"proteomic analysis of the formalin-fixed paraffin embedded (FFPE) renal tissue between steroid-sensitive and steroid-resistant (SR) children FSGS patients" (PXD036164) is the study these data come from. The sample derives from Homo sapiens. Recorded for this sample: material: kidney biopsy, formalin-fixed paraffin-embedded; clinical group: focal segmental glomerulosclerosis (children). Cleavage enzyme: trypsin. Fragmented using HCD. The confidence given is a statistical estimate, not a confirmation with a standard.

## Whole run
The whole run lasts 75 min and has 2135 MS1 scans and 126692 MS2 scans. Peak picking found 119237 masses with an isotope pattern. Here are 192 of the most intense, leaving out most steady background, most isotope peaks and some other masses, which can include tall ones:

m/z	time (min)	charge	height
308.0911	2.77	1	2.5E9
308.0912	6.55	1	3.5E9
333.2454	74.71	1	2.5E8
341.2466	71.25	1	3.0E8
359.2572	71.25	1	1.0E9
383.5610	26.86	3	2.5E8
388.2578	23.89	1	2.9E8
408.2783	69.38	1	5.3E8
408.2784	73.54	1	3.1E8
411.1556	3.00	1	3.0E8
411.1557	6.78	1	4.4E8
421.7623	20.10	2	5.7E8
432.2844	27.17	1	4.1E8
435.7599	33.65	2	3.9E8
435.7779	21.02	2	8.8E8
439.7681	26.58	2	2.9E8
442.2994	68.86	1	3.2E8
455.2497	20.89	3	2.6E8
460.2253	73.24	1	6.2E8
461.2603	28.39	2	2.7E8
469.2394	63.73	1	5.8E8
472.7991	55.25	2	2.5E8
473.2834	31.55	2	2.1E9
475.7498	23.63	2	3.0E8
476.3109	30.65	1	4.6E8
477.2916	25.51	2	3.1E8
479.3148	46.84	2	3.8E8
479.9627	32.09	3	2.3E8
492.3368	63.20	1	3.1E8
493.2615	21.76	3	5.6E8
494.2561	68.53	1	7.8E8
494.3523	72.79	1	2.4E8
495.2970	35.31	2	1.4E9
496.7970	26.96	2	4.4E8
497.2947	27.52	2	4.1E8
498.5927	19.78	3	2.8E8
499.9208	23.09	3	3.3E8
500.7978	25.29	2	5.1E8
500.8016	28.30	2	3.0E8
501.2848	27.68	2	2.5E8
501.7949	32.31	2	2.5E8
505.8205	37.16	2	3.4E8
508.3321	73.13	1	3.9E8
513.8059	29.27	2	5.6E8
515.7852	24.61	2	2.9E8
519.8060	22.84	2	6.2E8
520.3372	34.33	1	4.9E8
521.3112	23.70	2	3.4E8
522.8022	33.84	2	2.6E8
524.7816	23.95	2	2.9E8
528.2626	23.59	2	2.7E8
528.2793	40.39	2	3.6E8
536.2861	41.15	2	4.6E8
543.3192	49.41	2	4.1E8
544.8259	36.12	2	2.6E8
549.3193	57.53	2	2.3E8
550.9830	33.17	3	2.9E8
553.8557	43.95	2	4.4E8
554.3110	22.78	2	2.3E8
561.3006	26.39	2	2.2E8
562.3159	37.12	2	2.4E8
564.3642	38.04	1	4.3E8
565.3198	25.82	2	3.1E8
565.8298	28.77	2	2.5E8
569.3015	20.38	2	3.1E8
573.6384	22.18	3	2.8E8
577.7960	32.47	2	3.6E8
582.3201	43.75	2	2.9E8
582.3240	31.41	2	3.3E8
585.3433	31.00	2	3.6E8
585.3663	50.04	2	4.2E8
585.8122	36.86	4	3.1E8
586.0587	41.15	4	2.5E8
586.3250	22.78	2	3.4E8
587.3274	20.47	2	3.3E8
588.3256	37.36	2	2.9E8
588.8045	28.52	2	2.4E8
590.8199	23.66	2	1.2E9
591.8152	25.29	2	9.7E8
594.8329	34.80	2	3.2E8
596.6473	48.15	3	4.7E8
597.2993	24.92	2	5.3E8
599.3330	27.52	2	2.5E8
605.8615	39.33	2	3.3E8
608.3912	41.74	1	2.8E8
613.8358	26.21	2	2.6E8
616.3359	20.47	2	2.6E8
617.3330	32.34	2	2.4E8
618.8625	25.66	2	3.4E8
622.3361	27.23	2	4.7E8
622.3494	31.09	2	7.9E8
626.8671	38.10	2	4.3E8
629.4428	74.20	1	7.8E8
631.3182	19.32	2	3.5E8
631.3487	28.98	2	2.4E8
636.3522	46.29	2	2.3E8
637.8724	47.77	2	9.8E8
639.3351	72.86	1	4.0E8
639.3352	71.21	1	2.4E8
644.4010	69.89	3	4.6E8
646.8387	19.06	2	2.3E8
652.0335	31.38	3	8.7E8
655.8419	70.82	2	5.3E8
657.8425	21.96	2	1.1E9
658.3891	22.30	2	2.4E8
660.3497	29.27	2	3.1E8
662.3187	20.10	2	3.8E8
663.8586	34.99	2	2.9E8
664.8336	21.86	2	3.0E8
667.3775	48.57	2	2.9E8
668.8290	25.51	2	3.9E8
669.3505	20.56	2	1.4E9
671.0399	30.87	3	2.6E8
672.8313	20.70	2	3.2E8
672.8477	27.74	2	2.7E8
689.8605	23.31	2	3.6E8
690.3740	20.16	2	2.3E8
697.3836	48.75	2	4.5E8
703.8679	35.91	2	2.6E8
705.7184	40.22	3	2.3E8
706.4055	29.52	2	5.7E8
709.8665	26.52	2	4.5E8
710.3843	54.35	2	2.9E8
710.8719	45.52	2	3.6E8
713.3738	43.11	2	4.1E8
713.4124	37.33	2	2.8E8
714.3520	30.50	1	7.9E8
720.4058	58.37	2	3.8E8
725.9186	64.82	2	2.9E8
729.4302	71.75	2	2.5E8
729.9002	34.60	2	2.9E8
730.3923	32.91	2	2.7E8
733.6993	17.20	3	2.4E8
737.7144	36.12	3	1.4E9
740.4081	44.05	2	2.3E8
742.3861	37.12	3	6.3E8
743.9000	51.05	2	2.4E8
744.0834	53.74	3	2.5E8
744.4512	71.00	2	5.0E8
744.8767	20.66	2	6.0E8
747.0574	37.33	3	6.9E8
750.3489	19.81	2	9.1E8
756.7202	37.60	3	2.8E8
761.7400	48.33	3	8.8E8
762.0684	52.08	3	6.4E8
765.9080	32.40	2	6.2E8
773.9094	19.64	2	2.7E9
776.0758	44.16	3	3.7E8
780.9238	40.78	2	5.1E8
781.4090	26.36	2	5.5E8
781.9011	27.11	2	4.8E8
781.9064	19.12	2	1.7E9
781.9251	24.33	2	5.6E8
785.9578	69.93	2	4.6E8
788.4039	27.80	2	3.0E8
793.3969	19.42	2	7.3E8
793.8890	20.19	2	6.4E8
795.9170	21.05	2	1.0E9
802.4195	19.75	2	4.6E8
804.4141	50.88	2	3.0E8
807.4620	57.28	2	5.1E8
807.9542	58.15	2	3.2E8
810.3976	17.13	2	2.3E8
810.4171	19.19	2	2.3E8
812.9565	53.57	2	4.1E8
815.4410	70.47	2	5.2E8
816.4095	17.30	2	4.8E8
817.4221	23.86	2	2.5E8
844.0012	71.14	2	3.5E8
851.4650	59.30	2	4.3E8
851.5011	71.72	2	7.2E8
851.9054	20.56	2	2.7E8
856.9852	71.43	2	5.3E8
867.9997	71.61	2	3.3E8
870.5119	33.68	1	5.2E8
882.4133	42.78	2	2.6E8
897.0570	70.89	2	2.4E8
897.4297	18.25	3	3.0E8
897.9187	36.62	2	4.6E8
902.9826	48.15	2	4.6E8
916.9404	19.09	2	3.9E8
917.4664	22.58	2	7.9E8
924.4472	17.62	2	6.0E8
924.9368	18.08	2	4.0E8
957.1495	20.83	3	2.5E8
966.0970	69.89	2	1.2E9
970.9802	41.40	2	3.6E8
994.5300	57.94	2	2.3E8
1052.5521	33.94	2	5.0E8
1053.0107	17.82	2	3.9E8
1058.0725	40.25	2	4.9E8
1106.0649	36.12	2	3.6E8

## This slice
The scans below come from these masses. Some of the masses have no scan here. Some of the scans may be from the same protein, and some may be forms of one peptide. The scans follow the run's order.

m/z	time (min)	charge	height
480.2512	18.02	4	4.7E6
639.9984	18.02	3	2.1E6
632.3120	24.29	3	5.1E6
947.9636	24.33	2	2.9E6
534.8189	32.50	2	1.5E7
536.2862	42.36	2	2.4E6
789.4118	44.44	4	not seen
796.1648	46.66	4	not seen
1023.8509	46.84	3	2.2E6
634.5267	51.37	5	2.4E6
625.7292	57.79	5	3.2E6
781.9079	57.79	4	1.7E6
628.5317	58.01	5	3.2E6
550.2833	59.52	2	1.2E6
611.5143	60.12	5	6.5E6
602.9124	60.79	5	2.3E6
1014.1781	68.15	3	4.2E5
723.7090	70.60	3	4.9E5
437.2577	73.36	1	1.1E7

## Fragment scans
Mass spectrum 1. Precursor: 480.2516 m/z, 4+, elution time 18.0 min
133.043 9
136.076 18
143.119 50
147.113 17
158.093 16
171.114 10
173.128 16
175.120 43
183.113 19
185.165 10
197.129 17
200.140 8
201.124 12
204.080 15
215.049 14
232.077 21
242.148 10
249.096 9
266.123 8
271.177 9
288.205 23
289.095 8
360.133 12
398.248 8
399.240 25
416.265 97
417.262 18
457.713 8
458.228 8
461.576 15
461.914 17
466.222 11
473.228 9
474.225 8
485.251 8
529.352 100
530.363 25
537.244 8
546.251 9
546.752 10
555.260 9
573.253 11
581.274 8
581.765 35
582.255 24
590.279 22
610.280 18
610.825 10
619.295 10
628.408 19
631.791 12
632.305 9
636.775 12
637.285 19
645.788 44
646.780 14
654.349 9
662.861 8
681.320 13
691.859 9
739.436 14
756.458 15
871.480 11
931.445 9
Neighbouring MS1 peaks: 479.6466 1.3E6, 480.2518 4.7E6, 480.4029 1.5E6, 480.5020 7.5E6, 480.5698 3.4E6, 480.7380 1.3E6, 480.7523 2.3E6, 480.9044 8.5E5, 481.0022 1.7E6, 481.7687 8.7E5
Identified fragments: 529.352 -> y4 | 416.265 -> y3 | 645.788 -> b11++ | 175.120 -> y1 | 581.765 -> b10++ | 399.240 -> y3-NH3 | 288.205 -> y2 | 232.077 -> b2 | 637.285 -> b11-NH3++ | 628.408 -> y5 | 158.093 -> y1-NH3 | 204.080 -> a2 | 681.320 -> b6 | 360.133 -> b3 | 636.775 -> b11-H2O++ | 573.253 -> b10-NH3++ | 610.825 -> y10-NH3++ | 271.177 -> y2-NH3 | 133.043 -> imm. C(cam) | 473.228 -> b4 | 474.225 -> internal-AHQH
Candidate sequences:
1. AC(+57.02)QLAHQHTDQVIQLR | 99%

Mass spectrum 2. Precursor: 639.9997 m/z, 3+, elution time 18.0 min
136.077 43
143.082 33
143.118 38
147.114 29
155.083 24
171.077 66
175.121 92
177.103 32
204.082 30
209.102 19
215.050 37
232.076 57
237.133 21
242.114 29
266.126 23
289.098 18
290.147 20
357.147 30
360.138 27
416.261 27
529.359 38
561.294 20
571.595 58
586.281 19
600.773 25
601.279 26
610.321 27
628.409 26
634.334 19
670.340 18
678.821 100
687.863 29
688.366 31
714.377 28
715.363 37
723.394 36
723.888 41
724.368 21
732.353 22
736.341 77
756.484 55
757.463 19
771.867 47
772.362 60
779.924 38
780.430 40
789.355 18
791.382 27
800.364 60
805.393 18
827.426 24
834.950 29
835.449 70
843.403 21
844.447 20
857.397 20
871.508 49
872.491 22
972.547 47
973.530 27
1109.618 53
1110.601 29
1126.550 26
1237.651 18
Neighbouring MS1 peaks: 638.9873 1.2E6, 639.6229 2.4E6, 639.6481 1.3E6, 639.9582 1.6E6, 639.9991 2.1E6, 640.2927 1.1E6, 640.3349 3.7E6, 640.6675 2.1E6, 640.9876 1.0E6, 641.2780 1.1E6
Same neutral mass as scan 1, in a different charge state and at about the same time. The peaks in common include that scan's b2, b3, y1, y3 and y5.
Identified fragments: 175.121 -> y1 | 835.449 -> y14-NH3++ | 232.076 -> b2 | 756.484 -> y6 | 1109.618 -> y9 | 871.508 -> y7 | 972.547 -> y8 | 780.430 -> y13++ M+1 | 779.924 -> y13++ | 723.394 -> y12++ | 688.366 -> y11++ M+1 | 204.082 -> a2 | 834.950 -> y14-H2O++ | 687.863 -> y11++ | 714.377 -> y12-H2O++ | 610.321 -> y10-H2O++ | 416.261 -> y3 | 360.138 -> b3 | 628.409 -> y5 | 1237.651 -> y10
Candidate sequences:
1. AC(+57.02)QLAHQHTDQVIQLR | 99%

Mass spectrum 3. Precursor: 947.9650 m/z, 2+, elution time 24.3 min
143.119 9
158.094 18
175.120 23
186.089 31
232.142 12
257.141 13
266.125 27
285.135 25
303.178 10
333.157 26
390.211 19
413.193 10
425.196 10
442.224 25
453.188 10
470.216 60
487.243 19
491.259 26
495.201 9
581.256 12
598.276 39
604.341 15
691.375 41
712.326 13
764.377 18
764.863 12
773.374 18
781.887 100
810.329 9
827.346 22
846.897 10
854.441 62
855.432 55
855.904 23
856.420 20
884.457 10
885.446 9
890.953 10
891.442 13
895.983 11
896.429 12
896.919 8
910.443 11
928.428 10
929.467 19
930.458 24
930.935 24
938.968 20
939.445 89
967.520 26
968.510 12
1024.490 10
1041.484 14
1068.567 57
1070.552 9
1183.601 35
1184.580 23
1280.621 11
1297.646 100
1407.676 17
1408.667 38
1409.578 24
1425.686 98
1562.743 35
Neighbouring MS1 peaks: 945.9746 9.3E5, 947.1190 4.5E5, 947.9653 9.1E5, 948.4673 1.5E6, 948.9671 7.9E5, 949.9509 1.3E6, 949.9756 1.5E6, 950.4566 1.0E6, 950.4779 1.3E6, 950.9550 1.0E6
Identified fragments: 781.887 -> y14++ | 1297.646 -> y12 | 1425.686 -> y13 | 939.445 -> p-NH3++ | 854.441 -> y8 | 470.216 -> b4 | 1068.567 -> y10 | 855.432 -> y15++ | 691.375 -> y7 | 598.276 -> b5 | 1408.667 -> y13-NH3 | 1183.601 -> y11 | 1562.743 -> y14 | 186.089 -> b2 | 266.125 -> internal-HQ | 967.520 -> y9 | 333.157 -> b3 | 491.259 -> y5 | 442.224 -> a4 | 285.135 -> internal-FH | 175.120 -> y1 | 827.346 -> b7 | 938.968 -> p-H2O++ | 390.211 -> y4 | 773.374 -> y14-NH3++ | 158.094 -> a2 | 1407.676 -> y13-H2O | 604.341 -> y6 | 1041.484 -> b9 | 712.326 -> b6 | 257.141 -> internal-FH-CO | 232.142 -> y2 | 581.256 -> b5-NH3 | 1280.621 -> y12-NH3 | 413.193 -> internal-FHQ | 303.178 -> y3 | 846.897 -> y15-NH3++ | 453.188 -> b4-NH3 | 810.329 -> b7-NH3
Candidate sequences:
1. NAFHQNDTIYSLTSAGR | 99%

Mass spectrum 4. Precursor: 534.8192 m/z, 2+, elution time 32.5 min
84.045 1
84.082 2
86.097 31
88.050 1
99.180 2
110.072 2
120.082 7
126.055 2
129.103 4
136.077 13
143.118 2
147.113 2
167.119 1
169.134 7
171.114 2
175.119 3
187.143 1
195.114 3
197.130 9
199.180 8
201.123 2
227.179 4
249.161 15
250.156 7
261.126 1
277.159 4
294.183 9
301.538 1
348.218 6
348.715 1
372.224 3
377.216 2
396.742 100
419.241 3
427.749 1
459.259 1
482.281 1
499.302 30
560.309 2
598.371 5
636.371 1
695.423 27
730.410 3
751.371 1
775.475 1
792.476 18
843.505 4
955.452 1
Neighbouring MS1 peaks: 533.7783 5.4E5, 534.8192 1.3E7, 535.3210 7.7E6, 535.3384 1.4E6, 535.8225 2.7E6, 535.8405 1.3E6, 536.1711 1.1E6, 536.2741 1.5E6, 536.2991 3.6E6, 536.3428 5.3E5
Identified fragments: 396.742 -> y8++ | 86.097 -> imm. L/I | 499.302 -> y5 | 695.423 -> y7 | 792.476 -> y8 | 249.161 -> a2 | 136.077 -> imm. Y | 294.183 -> internal-PPV | 197.130 -> internal-PV | 250.156 -> y5++ | 169.134 -> internal-PV-CO | 348.218 -> y7++ | 598.371 -> y6 | 277.159 -> b2 | 175.119 -> y1 | 195.114 -> internal-PP | 171.114 -> internal-GI | 143.118 -> internal-GI-CO | 482.281 -> y5-NH3 | 167.119 -> internal-PP-CO | 261.126 -> internal-YP
Candidate sequences:
1. LYPPVPGIGR | 99%

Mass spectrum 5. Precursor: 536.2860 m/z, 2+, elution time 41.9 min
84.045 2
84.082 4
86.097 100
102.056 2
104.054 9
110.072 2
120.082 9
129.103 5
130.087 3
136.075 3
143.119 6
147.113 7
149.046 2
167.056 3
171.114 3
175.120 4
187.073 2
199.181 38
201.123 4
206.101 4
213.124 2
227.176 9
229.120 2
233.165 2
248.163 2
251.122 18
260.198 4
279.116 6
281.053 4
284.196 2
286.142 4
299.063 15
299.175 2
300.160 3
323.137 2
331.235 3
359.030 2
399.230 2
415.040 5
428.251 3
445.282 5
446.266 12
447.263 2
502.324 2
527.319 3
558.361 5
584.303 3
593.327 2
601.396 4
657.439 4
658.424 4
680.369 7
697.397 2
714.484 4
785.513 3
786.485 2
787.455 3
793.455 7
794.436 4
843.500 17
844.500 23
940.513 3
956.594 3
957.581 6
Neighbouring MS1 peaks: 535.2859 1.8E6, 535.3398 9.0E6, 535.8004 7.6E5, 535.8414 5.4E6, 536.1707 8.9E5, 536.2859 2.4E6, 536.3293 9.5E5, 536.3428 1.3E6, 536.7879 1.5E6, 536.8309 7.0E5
Identified fragments: 86.097 -> imm. L/I | 251.122 -> a2 | 446.266 -> y4 | 120.082 -> imm. F | 104.054 -> imm. M | 793.455 -> y7 | 147.113 -> y1 | 680.369 -> y6 | 279.116 -> b2 | 129.103 -> y1-H2O | 84.082 -> imm. K-NH3 | 201.123 -> internal-LS | 428.251 -> y4-H2O | 130.087 -> y1-NH3 | 940.513 -> y8 | 593.327 -> y5 | 248.163 -> y2
Candidate sequences:
1. MFLSFPTTK | 99%

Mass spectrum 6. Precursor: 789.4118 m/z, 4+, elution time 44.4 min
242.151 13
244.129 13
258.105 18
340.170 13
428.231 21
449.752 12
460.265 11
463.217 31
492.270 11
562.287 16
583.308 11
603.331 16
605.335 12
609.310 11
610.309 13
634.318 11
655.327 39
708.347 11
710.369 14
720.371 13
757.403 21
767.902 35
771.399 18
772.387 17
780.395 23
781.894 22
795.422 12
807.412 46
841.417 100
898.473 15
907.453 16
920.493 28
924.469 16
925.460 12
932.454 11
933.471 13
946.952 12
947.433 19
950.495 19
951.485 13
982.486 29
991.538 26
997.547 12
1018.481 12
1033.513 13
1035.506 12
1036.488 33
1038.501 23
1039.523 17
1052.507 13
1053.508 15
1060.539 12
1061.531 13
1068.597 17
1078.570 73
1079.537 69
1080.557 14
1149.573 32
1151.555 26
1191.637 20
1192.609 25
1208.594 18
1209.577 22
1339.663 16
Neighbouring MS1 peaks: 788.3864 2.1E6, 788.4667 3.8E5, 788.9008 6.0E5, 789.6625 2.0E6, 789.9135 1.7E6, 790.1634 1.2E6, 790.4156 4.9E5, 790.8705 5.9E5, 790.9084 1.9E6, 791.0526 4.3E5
Identified fragments: 841.417 -> b16++ | 1078.570 -> y10 | 1079.537 -> y20++ | 807.412 -> y7 | 655.327 -> b19+++ | 767.902 -> b15++ | 982.486 -> b19++ | 920.493 -> y8 | 991.538 -> y9 | 1191.637 -> y11 | 1068.597 -> b11 | 603.331 -> b12++ | 710.369 -> b14++ | 242.151 -> internal-AVA | 1061.531 -> y10-NH3 | 720.371 -> y6 | 1060.539 -> y10-H2O | 946.952 -> b18++ | 1035.506 -> y19-NH3++ | 449.752 -> b9++ | 492.270 -> y4
Candidate sequences:
1. K(+14.02)VADALTNAVAHVDDM(+15.99)PNALSALSDLHAHK | 60%
2. KVAD(+14.02)ALTNAVAHVDDM(+15.99)PNALSALSDLHAHK | 15%
3. other | 25%
Positional isomers that this scan does not fully resolve.

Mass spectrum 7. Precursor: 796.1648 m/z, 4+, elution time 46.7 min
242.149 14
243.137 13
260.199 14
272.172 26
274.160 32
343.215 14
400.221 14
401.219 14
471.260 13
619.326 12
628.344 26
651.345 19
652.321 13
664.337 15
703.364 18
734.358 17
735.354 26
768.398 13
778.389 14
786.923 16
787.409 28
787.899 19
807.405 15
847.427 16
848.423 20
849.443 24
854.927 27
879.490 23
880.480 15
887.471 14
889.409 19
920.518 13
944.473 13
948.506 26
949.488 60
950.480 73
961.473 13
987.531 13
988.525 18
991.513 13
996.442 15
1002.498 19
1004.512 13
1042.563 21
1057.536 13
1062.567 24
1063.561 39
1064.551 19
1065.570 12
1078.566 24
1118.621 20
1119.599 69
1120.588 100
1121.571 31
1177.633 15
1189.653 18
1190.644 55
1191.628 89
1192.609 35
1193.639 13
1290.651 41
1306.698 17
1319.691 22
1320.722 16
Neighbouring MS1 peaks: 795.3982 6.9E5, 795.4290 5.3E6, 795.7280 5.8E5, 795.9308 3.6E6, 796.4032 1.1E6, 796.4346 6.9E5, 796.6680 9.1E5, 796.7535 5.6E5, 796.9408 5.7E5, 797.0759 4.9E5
Identified fragments: 1191.628 -> y11 | 854.927 -> b16++ | 1078.566 -> y10 | 703.364 -> y6-NH3 | 664.337 -> b19+++ | 807.405 -> y7 | 243.137 -> b5++ | 991.513 -> y9
Candidate sequences:
1. KVADALTNAVAH(+57.02)VDDMPNALSALSDLHAHK | 15%
2. KVADALTNAVAHVDDM(+57.02)PNALSALSDLHAHK | 5%
3. other | 80%
Positional isomers that this scan does not fully resolve.

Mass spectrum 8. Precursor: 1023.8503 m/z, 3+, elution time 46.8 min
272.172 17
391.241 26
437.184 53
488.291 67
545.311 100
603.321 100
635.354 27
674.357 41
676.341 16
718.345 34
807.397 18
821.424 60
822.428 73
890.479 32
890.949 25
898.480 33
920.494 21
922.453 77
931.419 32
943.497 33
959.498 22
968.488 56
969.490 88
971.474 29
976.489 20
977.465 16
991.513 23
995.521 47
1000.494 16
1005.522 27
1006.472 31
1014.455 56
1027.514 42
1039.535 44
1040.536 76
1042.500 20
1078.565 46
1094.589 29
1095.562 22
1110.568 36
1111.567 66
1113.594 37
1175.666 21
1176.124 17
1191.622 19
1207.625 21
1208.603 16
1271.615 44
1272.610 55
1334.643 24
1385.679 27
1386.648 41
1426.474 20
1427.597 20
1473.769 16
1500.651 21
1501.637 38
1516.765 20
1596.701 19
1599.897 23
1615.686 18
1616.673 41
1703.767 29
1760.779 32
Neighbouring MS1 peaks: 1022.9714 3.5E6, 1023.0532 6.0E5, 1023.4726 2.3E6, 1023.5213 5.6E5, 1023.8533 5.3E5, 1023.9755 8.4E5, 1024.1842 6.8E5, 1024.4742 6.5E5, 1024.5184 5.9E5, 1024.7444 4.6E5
Identified fragments: none made
Candidate sequences: none found

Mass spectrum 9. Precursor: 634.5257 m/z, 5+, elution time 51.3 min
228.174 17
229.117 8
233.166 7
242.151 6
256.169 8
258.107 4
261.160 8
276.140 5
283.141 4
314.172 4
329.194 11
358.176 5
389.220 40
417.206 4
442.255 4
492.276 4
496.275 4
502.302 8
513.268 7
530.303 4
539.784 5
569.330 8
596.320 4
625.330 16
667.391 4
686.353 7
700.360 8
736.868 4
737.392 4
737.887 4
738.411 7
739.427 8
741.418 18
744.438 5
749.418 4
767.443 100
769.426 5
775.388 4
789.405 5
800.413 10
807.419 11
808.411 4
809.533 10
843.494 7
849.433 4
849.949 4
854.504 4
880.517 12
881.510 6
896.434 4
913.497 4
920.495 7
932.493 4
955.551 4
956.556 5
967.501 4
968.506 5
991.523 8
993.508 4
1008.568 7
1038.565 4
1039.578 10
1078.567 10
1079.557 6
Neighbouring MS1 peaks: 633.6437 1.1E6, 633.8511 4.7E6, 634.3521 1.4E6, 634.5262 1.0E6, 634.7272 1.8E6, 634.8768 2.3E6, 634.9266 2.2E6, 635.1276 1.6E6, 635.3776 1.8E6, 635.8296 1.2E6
Identified fragments: 228.174 -> a2 | 807.419 -> y7 | 1078.567 -> y10 | 256.169 -> b2 | 991.523 -> y9 | 513.268 -> b5 | 920.495 -> y8 | 789.405 -> y7-H2O | 539.784 -> y10++ | 492.276 -> y4 | 596.320 -> y11++ | 496.275 -> y9++ | 737.392 -> y14++
Candidate sequences:
1. K(+27.99)VADALTNAVAHVDDM(+15.99)PNALSALSDLHAHK | 40%
2. other | 60%

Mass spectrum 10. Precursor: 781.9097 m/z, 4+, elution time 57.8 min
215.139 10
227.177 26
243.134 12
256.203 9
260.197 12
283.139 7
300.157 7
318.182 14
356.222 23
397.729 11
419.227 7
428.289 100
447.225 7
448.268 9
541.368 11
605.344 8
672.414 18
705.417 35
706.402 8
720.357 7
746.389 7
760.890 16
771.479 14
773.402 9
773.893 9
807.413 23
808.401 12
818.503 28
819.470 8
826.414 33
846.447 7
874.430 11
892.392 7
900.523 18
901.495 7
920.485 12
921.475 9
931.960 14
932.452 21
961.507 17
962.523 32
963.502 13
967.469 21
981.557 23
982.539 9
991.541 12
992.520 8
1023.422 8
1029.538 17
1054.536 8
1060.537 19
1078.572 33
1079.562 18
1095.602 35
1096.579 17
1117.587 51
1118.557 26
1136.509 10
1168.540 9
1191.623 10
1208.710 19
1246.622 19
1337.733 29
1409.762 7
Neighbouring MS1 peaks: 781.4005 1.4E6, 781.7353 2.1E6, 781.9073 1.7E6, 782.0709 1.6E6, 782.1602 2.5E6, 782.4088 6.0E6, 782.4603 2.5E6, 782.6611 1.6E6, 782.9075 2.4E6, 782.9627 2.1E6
Identified fragments: 826.414 -> b16++ | 1078.572 -> y10 | 807.413 -> y7 | 967.469 -> b19++ | 1060.537 -> y10-H2O | 760.890 -> b15++ | 931.960 -> b18++ | 991.541 -> y9 | 920.485 -> y8 | 773.402 -> b23+++ | 605.344 -> y5
Candidate sequences:
1. KVADALTNAVAHVDDMPNALSALSDLHAHK | 90%
Probably mixed in: LIELNYLGTVSLTK/2 at m/z 782.46, with 227.177 -> b2 | 356.222 -> b3 | 705.417 -> y7 | 818.503 -> y8 | 1095.602 -> y10 | 1337.733 -> y12

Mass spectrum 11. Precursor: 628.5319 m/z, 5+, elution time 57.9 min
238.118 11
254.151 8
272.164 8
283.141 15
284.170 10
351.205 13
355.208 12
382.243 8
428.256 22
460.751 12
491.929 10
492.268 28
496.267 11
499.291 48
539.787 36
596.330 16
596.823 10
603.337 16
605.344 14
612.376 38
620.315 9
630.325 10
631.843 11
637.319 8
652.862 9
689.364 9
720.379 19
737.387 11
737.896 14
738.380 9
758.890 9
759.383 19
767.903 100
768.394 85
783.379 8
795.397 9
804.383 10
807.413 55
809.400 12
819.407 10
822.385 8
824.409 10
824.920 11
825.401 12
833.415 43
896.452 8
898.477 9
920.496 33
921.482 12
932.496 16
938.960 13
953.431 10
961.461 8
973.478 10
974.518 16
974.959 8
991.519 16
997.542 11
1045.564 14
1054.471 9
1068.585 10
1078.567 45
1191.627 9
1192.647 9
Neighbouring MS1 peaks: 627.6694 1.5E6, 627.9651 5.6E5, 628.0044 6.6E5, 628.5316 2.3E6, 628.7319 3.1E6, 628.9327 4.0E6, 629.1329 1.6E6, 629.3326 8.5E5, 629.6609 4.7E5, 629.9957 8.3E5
Compared with scan 10, this peptide measures about 14.01 Da heavier. The peaks in common include scan 10's y5, y7, y8, y9 and y10. Shifted by that mass, divided by the ion's charge: scan 10's b15++ to 767.903, b16++ to 833.415, b18++ to 938.960.
Identified fragments: 767.903 -> b15++ | 807.413 -> y7 | 499.291 -> b5 | 1078.567 -> y10 | 833.415 -> b16++ | 612.376 -> b6 | 539.787 -> y10++ | 920.496 -> y8 | 492.268 -> y4 | 428.256 -> b4 | 759.383 -> b15-NH3++ | 720.379 -> y6 | 974.518 -> y9-NH3 | 991.519 -> y9 | 596.330 -> y11++ | 603.337 -> b12++ | 283.141 -> internal-PNA | 605.344 -> y5 | 938.960 -> b18++ | 355.208 -> y3 | 460.751 -> y8++ | 809.400 -> y23+++ | 737.387 -> y14++ | 631.843 -> y12++ | 824.920 -> b16-NH3++ | 496.267 -> y9++ | 284.170 -> y2 | 1068.585 -> b11 | 491.929 -> y14+++ | 824.409 -> b16-H2O++ | 1191.627 -> y11 | 652.862 -> b13++ | 758.890 -> b15-H2O++
Candidate sequences:
1. K(+14.02)VADALTNAVAHVDDMPNALSALSDLHAHK | 65%
2. KVAD(+14.02)ALTNAVAHVDDMPNALSALSDLHAHK | 20%
3. other | 15%
Positional isomers that this scan does not fully resolve.

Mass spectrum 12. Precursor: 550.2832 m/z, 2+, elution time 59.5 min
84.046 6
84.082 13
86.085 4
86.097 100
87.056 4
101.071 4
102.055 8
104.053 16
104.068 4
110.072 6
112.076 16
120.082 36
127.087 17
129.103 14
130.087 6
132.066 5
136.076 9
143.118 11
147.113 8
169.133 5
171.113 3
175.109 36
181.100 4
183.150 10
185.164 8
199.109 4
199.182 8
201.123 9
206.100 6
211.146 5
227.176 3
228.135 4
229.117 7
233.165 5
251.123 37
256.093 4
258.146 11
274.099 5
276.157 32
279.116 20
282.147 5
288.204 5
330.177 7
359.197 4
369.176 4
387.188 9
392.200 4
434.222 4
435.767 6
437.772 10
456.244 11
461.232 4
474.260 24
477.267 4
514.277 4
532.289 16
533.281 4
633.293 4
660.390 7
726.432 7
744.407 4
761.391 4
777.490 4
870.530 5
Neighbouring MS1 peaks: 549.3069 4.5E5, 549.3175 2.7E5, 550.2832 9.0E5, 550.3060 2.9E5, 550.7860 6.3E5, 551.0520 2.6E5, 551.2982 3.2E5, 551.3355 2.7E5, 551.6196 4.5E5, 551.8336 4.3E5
Against scan 5, this peptide measures about 27.99 Da heavier. The peaks in common include that scan's b2. Moved by the same mass: that scan's y1 to 175.109, y2 to 276.157, y4 to 474.260.
Identified fragments: 86.097 -> imm. L/I | 251.123 -> a2 | 175.109 -> y1 | 120.082 -> imm. F | 276.157 -> y2 | 474.260 -> y4 | 279.116 -> b2 | 104.053 -> imm. M | 456.244 -> y4-H2O | 258.146 -> y2-H2O | 201.123 -> internal-LS | 229.117 -> y4-NH3++ | 199.109 -> internal-PT | 392.200 -> b3 | 181.100 -> internal-PT-H2O | 359.197 -> y3-H2O | 171.113 -> internal-PT-CO
Candidate sequences:
1. MFLSFPTTK(+27.99) | 55%
2. MFLSFPTT(+27.99)K | 35%
Positional isomers that this scan does not fully resolve.

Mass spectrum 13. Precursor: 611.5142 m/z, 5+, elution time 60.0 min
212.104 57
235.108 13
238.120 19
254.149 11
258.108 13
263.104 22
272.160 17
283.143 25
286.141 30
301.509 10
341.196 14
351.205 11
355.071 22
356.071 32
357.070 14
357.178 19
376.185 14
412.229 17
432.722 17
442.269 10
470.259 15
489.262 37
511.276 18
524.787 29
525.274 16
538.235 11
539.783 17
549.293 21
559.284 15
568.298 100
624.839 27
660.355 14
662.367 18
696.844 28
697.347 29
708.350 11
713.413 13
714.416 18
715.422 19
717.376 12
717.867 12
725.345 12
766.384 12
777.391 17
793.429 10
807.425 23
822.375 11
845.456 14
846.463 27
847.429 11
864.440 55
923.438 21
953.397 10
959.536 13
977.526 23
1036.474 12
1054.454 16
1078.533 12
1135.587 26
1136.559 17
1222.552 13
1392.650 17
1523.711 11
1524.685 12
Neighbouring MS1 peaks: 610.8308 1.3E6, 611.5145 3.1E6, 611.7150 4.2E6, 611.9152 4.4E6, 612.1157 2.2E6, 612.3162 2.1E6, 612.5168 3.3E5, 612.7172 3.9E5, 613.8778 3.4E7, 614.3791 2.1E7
Identified fragments: 568.298 -> y10++ | 212.104 -> internal-PN | 864.440 -> y7 | 489.262 -> y8++ | 286.141 -> b3 | 524.787 -> y9++ | 697.347 -> b14++ M+1 | 696.844 -> b14++ | 624.839 -> y11++ | 1135.587 -> y10 | 283.143 -> internal-PNA | 977.526 -> y8 | 549.293 -> y4 | 357.178 -> b4 | 662.367 -> y5 | 272.160 -> internal-ALS | 777.391 -> y6 | 1392.650 -> b14 | 432.722 -> y7++ | 412.229 -> y3 | 470.259 -> b5 | 559.284 -> y10-H2O++ | 660.355 -> y12++ | 341.196 -> y2 | 258.108 -> internal-ADA | 717.376 -> y13++ | 254.149 -> internal-ALS-H2O | 1523.711 -> b15 | 442.269 -> a5
Candidate sequences:
1. VADALTNAVAHVDDMPNALSALSDLHAH(+57.02)K | 70%
2. other | 30%

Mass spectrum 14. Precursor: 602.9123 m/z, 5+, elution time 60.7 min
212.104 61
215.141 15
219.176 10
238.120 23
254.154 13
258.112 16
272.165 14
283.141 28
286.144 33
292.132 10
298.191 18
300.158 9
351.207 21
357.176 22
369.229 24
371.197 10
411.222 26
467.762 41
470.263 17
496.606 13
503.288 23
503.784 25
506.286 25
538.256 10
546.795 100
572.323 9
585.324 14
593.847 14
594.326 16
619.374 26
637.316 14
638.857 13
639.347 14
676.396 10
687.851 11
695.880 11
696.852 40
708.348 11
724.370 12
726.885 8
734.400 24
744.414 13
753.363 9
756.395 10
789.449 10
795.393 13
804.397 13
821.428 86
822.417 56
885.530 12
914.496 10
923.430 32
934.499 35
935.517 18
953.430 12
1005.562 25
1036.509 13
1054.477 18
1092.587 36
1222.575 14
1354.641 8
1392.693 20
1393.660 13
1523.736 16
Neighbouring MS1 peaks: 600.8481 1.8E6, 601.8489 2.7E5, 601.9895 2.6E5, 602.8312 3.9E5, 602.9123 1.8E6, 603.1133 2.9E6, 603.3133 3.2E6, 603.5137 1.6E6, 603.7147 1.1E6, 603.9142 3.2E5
Identified fragments: none made
Candidate sequences: no peptide assigned

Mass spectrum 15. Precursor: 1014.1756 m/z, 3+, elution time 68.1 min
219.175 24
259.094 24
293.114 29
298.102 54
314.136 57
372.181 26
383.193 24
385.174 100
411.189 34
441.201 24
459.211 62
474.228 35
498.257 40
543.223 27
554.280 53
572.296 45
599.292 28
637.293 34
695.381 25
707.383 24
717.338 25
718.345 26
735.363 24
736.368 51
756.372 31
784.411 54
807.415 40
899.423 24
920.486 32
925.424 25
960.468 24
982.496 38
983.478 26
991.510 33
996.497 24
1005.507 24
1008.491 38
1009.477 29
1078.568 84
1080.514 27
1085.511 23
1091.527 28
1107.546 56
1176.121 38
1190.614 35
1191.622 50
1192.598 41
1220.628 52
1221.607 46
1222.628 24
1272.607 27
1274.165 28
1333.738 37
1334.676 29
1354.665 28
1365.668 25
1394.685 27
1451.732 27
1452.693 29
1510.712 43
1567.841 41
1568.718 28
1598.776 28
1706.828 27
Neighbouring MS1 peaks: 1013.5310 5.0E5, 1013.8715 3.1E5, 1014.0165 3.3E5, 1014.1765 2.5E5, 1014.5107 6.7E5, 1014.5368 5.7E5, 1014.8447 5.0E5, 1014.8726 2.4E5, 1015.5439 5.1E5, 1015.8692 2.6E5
Identified fragments: 385.174 -> b4 | 1078.568 -> y10 | 314.136 -> b3 | 1191.622 -> b12 M+1 | 1221.607 -> y23++ | 807.415 -> y7 | 498.257 -> b5 | 1008.491 -> p-NH3+++ | 1190.614 -> b12 | 920.486 -> y8 | 925.424 -> b18++
Candidate sequences:
1. (+27.99)-VADALTNAVAHVDDM(+15.99)PNALSALSDLHAHK | 30%
2. (+27.99)-VADALTNAVAHVDDMP(+15.99)NALSALSDLHAHK | 5%
3. other | 65%
Positional isomers that this scan does not fully resolve.

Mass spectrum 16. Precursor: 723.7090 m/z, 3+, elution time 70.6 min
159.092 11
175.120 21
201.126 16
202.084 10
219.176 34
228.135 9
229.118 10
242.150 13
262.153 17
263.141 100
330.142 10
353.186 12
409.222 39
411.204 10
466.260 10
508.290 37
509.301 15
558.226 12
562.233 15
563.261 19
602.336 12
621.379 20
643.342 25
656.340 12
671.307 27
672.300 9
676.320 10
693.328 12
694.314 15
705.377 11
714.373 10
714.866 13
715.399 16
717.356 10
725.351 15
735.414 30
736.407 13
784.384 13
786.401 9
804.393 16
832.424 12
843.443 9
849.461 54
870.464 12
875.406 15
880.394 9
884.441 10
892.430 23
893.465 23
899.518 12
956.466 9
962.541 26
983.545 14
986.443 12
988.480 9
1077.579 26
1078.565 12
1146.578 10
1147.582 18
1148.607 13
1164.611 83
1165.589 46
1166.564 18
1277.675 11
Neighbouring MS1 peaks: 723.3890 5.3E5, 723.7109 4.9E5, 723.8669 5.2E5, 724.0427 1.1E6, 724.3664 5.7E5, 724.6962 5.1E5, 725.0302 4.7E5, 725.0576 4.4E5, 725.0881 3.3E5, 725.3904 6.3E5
Identified fragments: 1164.611 -> y10 | 849.461 -> y7 | 409.222 -> y3 | 508.290 -> y4 | 735.414 -> y6 | 962.541 -> y8 | 1077.579 -> y9 | 892.430 -> b8 | 175.120 -> y1 | 621.379 -> y5 | 1147.582 -> y10-NH3 | 262.153 -> y2 | 201.126 -> internal-IS | 562.233 -> b5-H2O | 875.406 -> b8-NH3 | 242.150 -> internal-IQ | 693.328 -> b6 | 832.424 -> y7-NH3 | 1277.675 -> y11 | 229.118 -> internal-DL | 330.142 -> b3 | 1146.578 -> y10-H2O | 202.084 -> b2 | 988.480 -> b9-NH3 | 228.135 -> internal-LN
Candidate sequences:
1. NSQSYIQAISDLNNLVFSR | 99%

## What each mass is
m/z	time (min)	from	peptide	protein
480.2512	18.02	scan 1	AC(+57.02)QLAHQHTDQVIQLR	CYP4A11 (or a close relative)
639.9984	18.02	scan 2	AC(+57.02)QLAHQHTDQVIQLR	CYP4A11 (or a close relative)
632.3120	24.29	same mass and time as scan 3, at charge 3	NAFHQNDTIYSLTSAGR	CYP4A11
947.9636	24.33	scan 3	NAFHQNDTIYSLTSAGR	CYP4A11
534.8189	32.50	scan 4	LYPPVPGIGR	CYP4A11 (or a close relative)
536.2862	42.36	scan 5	MFLSFPTTK	HBA1 (or a close relative)
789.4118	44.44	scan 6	K(+14.02)VADALTNAVAHVDDM(+15.99)PNALSALSDLHAHK (uncertain)	HBA1 (or a close relative), if the peptide is right
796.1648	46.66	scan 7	KVADALTNAVAH(+57.02)VDDMPNALSALSDLHAHK (only a guess)	HBA1 (or a close relative), if the peptide is right
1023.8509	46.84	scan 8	unknown	-
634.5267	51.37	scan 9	K(+27.99)VADALTNAVAHVDDM(+15.99)PNALSALSDLHAHK (only a guess)	HBA1 (or a close relative), if the peptide is right
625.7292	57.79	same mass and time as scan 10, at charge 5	KVADALTNAVAHVDDMPNALSALSDLHAHK	HBA1 (or a close relative)
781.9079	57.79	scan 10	KVADALTNAVAHVDDMPNALSALSDLHAHK	HBA1 (or a close relative)
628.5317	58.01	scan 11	K(+14.02)VADALTNAVAHVDDMPNALSALSDLHAHK (site uncertain)	HBA1 (or a close relative)
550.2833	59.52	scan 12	MFLSFPTTK(+27.99) (site uncertain)	HBA1 (or a close relative)
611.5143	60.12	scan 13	VADALTNAVAHVDDMPNALSALSDLHAH(+57.02)K (uncertain)	HBA1 (or a close relative), if the peptide is right
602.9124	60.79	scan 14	unknown	-
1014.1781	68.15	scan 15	(+27.99)-VADALTNAVAHVDDM(+15.99)PNALSALSDLHAHK (only a guess)	HBA1 (or a close relative), if the peptide is right
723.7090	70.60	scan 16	NSQSYIQAISDLNNLVFSR	CYP4A11
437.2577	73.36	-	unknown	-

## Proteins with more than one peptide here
- Scans 1, 2, 3, 4 and 16: 4 peptides of Cytochrome P450 4A11 (CYP4A11, Q02928). These scans cover residues 213-231, 234-250, 255-270 and 382-391 of its 519 residues. 2 of the peptides could also come from a close relative.
- Scans 5, 10, 11 and 12: 2 peptides of Hemoglobin subunit alpha (HBA1, P69905). These scans cover residues 33-41 and 62-91 of its 142 residues. Scans 6, 7, 9, 13 and 15 may belong here too.